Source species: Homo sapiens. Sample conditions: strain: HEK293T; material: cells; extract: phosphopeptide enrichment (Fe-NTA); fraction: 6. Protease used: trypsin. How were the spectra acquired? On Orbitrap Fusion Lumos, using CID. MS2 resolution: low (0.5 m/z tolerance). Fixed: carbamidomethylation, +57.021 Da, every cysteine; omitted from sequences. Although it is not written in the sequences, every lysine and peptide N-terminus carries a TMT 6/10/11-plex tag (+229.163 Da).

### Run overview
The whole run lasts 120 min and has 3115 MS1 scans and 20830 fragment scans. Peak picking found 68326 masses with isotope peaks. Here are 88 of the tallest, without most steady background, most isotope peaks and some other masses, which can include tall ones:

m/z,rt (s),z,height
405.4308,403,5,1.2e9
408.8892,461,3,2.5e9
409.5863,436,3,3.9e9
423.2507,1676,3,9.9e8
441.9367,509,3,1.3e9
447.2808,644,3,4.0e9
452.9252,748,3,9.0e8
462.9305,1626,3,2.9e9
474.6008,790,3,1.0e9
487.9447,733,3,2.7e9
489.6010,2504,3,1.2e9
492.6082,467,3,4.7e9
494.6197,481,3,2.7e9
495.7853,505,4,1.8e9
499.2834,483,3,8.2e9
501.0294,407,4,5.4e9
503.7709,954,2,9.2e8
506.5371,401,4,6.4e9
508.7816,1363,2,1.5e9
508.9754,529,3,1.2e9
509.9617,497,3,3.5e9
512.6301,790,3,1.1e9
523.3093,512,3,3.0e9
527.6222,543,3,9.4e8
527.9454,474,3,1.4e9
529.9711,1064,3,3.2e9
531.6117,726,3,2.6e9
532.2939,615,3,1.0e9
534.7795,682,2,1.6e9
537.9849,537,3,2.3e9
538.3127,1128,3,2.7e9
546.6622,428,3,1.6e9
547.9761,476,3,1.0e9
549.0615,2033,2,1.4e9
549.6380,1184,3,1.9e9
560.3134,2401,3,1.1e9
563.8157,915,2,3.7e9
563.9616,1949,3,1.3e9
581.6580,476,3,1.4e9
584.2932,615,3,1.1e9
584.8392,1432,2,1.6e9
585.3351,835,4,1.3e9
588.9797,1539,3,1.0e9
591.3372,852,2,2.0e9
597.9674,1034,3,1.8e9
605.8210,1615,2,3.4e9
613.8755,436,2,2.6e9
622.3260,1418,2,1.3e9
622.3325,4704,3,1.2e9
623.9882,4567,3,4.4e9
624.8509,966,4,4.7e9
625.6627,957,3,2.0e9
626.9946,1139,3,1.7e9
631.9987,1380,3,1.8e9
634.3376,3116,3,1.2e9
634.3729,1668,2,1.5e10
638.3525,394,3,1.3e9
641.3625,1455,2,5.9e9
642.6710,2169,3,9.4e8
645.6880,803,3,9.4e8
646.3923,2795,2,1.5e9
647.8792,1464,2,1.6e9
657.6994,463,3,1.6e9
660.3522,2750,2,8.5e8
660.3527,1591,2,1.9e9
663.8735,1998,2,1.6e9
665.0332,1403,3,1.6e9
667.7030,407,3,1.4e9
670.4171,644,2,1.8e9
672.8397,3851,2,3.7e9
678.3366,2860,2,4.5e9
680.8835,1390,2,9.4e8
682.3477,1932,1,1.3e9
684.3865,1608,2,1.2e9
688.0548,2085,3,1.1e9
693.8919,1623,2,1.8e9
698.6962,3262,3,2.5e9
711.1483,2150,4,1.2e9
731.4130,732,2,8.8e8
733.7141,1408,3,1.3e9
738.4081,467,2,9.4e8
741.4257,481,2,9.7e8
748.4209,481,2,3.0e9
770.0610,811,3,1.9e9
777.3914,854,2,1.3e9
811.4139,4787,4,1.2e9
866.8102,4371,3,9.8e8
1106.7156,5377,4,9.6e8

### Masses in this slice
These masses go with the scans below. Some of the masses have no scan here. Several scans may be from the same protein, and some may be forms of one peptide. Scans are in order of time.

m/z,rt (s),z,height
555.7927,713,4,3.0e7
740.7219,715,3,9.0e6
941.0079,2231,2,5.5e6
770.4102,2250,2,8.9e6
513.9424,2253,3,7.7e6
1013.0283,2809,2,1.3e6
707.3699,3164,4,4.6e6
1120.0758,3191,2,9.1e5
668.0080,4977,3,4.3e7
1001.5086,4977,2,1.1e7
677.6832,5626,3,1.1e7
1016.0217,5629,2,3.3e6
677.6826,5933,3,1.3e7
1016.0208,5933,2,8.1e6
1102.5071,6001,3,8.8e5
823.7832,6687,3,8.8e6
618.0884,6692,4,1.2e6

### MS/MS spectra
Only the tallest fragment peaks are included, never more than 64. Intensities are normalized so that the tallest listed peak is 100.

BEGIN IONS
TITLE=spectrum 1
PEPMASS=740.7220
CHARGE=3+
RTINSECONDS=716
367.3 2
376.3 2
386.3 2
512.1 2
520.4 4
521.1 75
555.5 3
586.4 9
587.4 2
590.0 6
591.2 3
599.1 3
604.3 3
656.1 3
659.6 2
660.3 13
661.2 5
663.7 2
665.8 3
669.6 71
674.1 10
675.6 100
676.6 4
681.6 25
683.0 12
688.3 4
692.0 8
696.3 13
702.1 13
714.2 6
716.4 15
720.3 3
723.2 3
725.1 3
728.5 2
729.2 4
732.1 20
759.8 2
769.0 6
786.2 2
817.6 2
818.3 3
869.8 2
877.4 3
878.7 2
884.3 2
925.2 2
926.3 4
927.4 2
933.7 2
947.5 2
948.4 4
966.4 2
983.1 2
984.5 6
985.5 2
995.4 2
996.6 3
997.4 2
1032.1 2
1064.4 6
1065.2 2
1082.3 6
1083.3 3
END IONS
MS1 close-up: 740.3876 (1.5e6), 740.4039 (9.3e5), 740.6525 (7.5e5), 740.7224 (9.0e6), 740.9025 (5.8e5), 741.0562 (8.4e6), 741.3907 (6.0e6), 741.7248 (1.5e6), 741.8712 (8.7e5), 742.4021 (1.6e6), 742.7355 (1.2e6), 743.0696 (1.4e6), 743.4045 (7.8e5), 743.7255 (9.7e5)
Candidate: HSHS(+79.97)PASS(+79.97)PKPLK - fairly high, 85% or HS(+79.97)HSPASS(+79.97)PKPLK - very low, 5%
Annotation for the first candidate:
586.4,y3
521.1,y5++
604.3,y6++
732.1,y9++
367.3,b1
926.3,b6
555.5,y6-H3PO4++
599.1,y7-H3PO4++
683.0,y9-H3PO4++
660.3,b4-H3PO4
995.4,b7-H2O
769.0,b10-H3PO4++
587.4,y3 iso1
661.2,b4-H3PO4 iso1
927.4,b6 iso1

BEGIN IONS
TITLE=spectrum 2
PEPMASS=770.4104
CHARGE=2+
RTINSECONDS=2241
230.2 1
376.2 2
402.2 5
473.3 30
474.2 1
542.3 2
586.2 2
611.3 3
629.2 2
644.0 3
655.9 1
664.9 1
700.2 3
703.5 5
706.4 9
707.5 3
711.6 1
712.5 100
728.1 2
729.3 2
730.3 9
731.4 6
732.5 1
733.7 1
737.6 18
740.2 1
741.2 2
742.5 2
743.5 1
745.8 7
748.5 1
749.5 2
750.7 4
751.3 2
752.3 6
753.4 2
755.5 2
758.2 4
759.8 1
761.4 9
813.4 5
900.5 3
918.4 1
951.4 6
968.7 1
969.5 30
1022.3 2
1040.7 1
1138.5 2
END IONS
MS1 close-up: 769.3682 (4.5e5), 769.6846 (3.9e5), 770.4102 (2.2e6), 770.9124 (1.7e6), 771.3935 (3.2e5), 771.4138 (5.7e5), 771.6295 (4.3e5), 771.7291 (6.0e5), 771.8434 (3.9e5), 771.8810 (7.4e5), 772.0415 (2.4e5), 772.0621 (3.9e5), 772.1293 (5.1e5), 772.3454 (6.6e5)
Candidate: GDALNLSS(+79.97)PK - high, 98%
Annotation:
376.2,y1
402.2,b2
586.2,b4
700.2,b5
813.4,b6
900.5,b7
542.3,y3-H3PO4
742.5,y5-H3PO4
1040.7,y8-H3PO4
473.3,y2 or b3
969.5,b8-H3PO4 or y7-H3PO4
761.4,precursor-H2O++
743.5,y5-H3PO4 iso1

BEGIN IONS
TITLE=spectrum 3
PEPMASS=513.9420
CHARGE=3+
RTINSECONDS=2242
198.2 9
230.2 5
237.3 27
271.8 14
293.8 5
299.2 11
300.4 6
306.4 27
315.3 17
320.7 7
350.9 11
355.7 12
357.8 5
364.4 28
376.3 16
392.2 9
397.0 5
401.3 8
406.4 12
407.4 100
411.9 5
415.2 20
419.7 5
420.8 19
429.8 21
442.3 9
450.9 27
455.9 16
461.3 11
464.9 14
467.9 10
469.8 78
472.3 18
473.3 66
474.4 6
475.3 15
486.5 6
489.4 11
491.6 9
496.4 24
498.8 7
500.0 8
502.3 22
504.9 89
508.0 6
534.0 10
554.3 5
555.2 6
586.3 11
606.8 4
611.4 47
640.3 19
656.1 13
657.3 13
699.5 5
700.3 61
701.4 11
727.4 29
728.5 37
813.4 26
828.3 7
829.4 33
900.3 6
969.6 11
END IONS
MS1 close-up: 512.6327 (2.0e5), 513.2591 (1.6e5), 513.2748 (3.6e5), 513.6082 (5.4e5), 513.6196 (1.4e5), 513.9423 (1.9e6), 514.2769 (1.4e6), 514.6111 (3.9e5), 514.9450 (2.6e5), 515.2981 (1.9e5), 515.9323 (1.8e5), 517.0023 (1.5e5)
The same neutral mass as scan 2, in a different charge state and at about the same time. Recurring here: that scan's b4, b5, b6 and y1.
Candidate: GDALNLSS(+79.97)PK - high, 99%
Annotation:
376.3,y1
473.3,y2
640.3,y3
320.7,y3++
727.4,y4
364.4,y4++
420.8,y5++
586.3,b4
700.3,b5
350.9,b5++
813.4,b6
407.4,b6++
450.9,b7++
271.8,y3-H3PO4++
315.3,y4-H3PO4++
237.3,y2++ or b3++
969.6,b8-H3PO4 or y7-H3PO4
508.0,precursor-H2O+++
474.4,y2 iso1
701.4,b5 iso1

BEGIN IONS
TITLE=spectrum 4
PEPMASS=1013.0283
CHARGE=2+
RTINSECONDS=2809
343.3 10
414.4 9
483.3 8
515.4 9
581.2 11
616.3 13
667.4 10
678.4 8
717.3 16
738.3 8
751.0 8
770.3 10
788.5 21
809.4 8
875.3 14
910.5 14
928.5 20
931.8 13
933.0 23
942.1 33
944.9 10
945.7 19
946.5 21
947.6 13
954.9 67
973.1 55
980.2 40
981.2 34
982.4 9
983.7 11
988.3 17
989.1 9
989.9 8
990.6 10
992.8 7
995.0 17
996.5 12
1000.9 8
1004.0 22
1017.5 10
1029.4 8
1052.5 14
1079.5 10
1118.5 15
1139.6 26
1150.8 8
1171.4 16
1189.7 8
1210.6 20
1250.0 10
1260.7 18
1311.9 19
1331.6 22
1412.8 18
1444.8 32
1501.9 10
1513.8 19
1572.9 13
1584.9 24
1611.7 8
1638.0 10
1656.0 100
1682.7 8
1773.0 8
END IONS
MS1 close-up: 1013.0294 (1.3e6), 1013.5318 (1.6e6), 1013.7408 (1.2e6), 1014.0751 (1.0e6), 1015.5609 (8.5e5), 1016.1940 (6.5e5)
Candidate: IATTTASAATAAAIGAT(+79.97)PR - high, 99%
Annotation:
581.2,y5
1079.5,y11
1611.7,y17
1682.7,y18
343.3,b1
414.4,b2
515.4,b3
616.3,b4
717.3,b5
788.5,b6
875.3,b7
946.5,b8
1017.5,b9
1118.5,b10
1189.7,b11
1260.7,b12
1331.6,b13
1444.8,b14
1501.9,b15
1572.9,b16
483.3,y5-H3PO4
667.4,y7-H3PO4
738.3,y8-H3PO4
809.4,y9-H3PO4
910.5,y10-H3PO4
1052.5,y12-H3PO4
1139.6,y13-H3PO4
1210.6,y14-H3PO4
1412.8,y16-H3PO4
1513.8,y17-H3PO4
1584.9,y18-H3PO4
770.3,b6-H2O
928.5,b8-H2O
1656.0,b17-H3PO4
1004.0,precursor-H2O++
947.6,b8 iso1

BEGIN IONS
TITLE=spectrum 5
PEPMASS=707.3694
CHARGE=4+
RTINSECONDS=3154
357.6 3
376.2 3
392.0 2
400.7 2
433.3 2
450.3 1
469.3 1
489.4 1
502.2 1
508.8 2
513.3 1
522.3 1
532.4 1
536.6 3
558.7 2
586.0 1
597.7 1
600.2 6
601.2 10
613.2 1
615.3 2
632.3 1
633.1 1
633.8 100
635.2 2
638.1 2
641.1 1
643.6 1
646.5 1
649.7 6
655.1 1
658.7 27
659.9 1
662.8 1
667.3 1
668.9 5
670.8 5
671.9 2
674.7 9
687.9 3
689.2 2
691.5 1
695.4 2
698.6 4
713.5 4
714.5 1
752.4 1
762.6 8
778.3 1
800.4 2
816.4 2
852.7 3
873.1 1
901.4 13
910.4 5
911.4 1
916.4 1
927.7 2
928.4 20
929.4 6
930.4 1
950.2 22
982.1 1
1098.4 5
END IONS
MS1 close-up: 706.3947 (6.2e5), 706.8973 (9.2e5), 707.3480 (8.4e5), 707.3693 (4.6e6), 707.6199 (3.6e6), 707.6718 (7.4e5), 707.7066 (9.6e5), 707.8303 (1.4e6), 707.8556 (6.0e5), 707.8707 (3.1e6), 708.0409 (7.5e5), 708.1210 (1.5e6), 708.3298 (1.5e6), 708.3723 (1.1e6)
Candidate: unknown

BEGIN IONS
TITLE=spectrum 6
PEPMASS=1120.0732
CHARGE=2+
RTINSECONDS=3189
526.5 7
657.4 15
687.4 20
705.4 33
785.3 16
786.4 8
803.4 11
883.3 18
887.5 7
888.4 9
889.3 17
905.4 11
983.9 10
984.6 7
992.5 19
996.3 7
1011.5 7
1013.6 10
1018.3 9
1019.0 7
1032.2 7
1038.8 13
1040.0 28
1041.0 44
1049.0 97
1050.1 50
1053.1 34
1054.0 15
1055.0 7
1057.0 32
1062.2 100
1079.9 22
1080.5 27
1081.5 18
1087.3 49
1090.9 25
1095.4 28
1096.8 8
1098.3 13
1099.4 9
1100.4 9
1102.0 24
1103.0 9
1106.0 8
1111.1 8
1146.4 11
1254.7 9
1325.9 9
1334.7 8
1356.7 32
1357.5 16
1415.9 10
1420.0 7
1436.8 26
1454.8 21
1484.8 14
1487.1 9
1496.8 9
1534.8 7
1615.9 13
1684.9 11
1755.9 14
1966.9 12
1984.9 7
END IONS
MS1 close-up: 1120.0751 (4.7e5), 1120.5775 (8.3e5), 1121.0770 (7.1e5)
Candidate: RAS(+79.97)MQPIQIAEGTGITTR - low, 40% or RASMQPIQIAEGTGITT(+79.97)R - very low, 30% or RASMQPIQIAEGTGIT(+79.97)TR - very low, 20% or RASMQPIQIAEGT(+79.97)GITTR - very low, 10%
Annotation for the first candidate:
705.4,y7
905.4,y9
1018.3,y10
1146.4,y11
1356.7,y13
1484.8,y14
1615.9,y15
883.3,b5
1334.7,b9
1534.8,b11
687.4,y7-H2O
887.5,y9-H2O
888.4,y9-NH3
1684.9,y16-H3PO4
1755.9,y17-H3PO4
526.5,b3-H3PO4
657.4,b4-H3PO4
785.3,b5-H3PO4
1436.8,b11-H3PO4
1966.9,b17-H3PO4
983.9,b17-H3PO4++
1111.1,precursor-H2O++
786.4,b5-H3PO4 iso1
1357.5,y13 iso1

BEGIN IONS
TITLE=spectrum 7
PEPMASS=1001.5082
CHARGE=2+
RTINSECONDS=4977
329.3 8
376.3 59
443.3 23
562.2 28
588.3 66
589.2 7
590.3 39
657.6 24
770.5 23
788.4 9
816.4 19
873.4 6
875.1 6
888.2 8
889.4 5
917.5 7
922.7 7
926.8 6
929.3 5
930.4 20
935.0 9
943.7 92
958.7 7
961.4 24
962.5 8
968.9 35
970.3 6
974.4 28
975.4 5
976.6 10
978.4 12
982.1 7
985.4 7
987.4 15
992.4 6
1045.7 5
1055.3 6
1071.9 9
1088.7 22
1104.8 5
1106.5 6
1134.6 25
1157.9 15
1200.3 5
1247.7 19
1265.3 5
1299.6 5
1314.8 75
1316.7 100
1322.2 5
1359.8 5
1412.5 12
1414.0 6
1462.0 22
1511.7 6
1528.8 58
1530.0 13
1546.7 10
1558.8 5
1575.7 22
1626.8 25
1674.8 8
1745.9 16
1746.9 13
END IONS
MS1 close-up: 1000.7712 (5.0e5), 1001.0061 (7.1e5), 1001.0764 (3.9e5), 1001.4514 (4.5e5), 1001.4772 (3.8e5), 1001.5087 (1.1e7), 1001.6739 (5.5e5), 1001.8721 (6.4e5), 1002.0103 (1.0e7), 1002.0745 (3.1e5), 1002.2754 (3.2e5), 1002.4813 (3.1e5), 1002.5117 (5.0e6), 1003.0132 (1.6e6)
Candidate: VNFPENGFLS(+79.97)PDK - high, 99%
Annotation:
376.3,y1
588.3,y3
1412.5,y10
329.3,b1
443.3,b2
590.3,b3
816.4,b5
930.4,b6
987.4,b7
1134.6,b8
1247.7,b9
1511.7,b11
1626.8,b12
770.5,y5-H3PO4
917.5,y6-H3PO4
974.4,y7-H3PO4
1088.7,y8-H3PO4
1314.8,y10-H3PO4
1575.7,y12-H3PO4
970.3,b7-NH3
1316.7,b10-H3PO4
1528.8,b12-H3PO4
562.2,a3
788.4,a5
1106.5,a8
992.4,precursor-H2O++
589.2,y3 iso1
975.4,y7-H3PO4 iso1
1530.0,b12-H3PO4 iso1

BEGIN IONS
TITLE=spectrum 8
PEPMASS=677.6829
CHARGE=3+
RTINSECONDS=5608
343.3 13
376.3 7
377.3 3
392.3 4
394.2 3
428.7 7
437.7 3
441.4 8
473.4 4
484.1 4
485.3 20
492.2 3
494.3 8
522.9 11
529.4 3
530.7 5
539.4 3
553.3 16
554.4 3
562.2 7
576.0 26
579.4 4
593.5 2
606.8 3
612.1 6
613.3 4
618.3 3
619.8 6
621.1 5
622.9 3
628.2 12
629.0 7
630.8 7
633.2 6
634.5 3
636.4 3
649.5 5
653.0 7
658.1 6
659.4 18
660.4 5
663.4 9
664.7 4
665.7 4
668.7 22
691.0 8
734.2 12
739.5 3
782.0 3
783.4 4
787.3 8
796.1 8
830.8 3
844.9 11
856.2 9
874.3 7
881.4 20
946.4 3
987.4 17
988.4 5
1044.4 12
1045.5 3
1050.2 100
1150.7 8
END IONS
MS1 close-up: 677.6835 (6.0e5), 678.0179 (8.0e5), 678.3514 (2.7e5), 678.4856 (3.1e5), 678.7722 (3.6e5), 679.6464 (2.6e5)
Candidate: VESLESLYFT(+79.97)PIPAR - high, 99%
Annotation:
343.3,y3
553.3,y5
734.2,y6
881.4,y7
1044.4,y8
522.9,y8++
579.4,y9++
622.9,y10++
874.3,b6
987.4,b7
1150.7,b8
576.0,b8++
636.4,y6-H3PO4
783.4,y7-H3PO4
392.3,y7-H3PO4++
946.4,y8-H3PO4
856.2,b6-H2O
485.3,b7-H2O++
691.0,b10-H3PO4++
796.1,b12-H3PO4++
844.9,b12++ or b13-H3PO4++
554.4,y5 iso1
988.4,b7 iso1
1045.5,y8 iso1

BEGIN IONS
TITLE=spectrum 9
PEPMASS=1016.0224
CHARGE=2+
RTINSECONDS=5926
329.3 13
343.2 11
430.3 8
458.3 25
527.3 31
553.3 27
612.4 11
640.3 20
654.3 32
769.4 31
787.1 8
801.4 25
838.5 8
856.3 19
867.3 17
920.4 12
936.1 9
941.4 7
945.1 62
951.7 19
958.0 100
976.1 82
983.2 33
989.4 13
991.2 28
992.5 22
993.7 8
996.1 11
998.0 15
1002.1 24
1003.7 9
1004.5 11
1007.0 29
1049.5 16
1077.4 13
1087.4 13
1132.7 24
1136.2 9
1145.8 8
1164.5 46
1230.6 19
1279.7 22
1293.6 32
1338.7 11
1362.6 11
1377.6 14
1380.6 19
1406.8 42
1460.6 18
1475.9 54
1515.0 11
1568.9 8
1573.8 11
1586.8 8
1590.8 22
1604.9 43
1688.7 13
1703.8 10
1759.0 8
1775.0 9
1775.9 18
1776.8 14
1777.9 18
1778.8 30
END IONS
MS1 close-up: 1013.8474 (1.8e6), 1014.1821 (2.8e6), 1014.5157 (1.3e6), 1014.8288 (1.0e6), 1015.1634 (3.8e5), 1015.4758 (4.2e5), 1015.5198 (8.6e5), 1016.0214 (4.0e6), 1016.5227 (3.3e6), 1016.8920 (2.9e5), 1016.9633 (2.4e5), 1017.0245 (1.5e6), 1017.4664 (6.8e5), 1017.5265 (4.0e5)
Candidate: VES(+79.97)LESLYFTPIPAR - high, 99%
Annotation:
343.2,y3
553.3,y5
654.3,y6
801.4,y7
1077.4,y9
1164.5,y10
1293.6,y11
1406.8,y12
1573.8,y13
329.3,b1
458.3,b2
867.3,b5
1230.6,b8
1377.6,b9
1688.7,b12
1475.9,y13-H3PO4
1604.9,y14-H3PO4
527.3,b3-H3PO4
640.3,b4-H3PO4
769.4,b5-H3PO4
856.3,b6-H3PO4
1049.5,b7-H2O
1132.7,b8-H3PO4
1279.7,b9-H3PO4
1380.6,b10-H3PO4
1460.6,b10-H2O
1590.8,b12-H3PO4
1759.0,b14-H3PO4
430.3,a2
1007.0,precursor-H2O++

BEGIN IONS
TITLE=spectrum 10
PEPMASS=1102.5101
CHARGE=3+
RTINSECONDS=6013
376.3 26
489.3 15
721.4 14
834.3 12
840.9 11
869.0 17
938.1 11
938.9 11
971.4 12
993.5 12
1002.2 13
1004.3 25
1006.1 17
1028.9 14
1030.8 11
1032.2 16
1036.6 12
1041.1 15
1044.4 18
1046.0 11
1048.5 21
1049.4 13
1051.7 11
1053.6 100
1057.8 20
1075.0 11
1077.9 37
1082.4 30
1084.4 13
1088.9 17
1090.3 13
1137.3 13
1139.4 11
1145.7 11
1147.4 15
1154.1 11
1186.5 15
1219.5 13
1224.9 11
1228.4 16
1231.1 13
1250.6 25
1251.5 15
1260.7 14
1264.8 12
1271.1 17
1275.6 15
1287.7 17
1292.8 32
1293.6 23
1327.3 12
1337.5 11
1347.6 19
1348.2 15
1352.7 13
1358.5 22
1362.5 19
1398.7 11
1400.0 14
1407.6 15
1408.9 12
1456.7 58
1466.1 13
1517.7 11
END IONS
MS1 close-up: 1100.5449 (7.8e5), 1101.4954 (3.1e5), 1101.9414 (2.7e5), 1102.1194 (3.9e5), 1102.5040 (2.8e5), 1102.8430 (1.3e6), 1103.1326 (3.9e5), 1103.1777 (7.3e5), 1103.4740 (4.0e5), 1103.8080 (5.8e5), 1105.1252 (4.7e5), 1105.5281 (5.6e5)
Candidate: YEDS(+79.97)QQEEAQYGAMFQEQLMTLK - medium, 65% or Y(+79.97)EDSQQEEAQYGAMFQEQLMTLK - very low, 15% or YEDSQQEEAQY(+79.97)GAMFQEQLMTLK - very low, 10%
Annotation for the first candidate:
376.3,y1
489.3,y2
721.4,y4
1517.7,b10
840.9,b11++
1292.8,b19++
1358.5,b20++
1456.7,b22-H2O++
834.3,b5-H3PO4 or y5

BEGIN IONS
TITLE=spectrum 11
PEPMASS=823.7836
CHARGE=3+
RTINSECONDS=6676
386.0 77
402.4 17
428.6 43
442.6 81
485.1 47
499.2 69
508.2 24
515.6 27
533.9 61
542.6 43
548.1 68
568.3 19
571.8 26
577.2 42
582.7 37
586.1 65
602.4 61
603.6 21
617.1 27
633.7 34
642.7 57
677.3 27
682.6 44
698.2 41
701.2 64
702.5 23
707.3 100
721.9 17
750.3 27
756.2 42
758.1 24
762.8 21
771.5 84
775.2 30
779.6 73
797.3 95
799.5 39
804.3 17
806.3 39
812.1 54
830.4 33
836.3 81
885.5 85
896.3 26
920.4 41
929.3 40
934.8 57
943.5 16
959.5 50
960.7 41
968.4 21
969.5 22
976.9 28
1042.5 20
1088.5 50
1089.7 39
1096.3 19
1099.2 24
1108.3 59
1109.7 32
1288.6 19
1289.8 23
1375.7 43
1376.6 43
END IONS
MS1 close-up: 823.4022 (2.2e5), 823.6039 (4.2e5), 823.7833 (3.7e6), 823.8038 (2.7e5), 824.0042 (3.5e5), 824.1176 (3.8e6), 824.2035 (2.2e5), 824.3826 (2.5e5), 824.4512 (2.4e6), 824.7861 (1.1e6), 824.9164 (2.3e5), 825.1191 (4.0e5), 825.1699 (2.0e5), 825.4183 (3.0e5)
Candidate: KNS(+79.97)LISSLEEEVSILNR - high, 98%
Annotation:
402.4,y3
602.4,y5
701.2,y6
830.4,y7
959.5,y8
1088.5,y9
1288.6,y11
1375.7,y12
756.2,b9++
934.8,b12++
386.0,b3-H3PO4++
771.5,b10-H3PO4++
929.3,b13-H3PO4++
1042.5,b15-H3PO4++
1099.2,b16-H3PO4++
1089.7,y9 iso1
1376.6,y12 iso1

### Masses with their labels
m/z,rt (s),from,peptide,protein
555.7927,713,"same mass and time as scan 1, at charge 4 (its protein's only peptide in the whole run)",HSHS(+79.97)PASS(+79.97)PKPLK (site uncertain),JPH1 (rests on one peptide)
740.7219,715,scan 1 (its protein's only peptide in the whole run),HSHS(+79.97)PASS(+79.97)PKPLK (site uncertain),JPH1 (rests on one peptide)
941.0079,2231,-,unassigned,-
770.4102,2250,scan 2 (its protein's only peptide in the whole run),GDALNLSS(+79.97)PK,ZSCAN5A (or a close relative) (rests on one peptide)
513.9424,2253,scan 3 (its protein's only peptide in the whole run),GDALNLSS(+79.97)PK,ZSCAN5A (or a close relative) (rests on one peptide)
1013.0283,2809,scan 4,IATTTASAATAAAIGAT(+79.97)PR,NUMA1
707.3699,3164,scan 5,unassigned,-
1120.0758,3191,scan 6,RAS(+79.97)MQPIQIAEGTGITTR (site uncertain),NUMA1
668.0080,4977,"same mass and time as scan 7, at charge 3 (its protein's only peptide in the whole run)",VNFPENGFLS(+79.97)PDK,DNAJA1 (rests on one peptide)
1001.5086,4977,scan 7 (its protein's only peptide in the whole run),VNFPENGFLS(+79.97)PDK,DNAJA1 (rests on one peptide)
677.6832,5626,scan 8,VESLESLYFT(+79.97)PIPAR,NUMA1
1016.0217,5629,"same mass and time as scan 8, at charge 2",VESLESLYFT(+79.97)PIPAR,NUMA1
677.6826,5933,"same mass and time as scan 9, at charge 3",VES(+79.97)LESLYFTPIPAR,NUMA1
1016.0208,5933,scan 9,VES(+79.97)LESLYFTPIPAR,NUMA1
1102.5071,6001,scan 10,YEDS(+79.97)QQEEAQYGAMFQEQLMTLK (site uncertain),NUMA1
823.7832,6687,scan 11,KNS(+79.97)LISSLEEEVSILNR,NUMA1
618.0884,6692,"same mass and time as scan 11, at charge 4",KNS(+79.97)LISSLEEEVSILNR,NUMA1

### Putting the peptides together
- Scans 4, 6, 8, 9, 10 and 11: 5 peptides of Nuclear mitotic apparatus protein 1 (NUMA1, Q14980). These scans cover residues 817-839, 1223-1239, 1767-1781, 1967-1984 and 2090-2108 of its 2115 residues.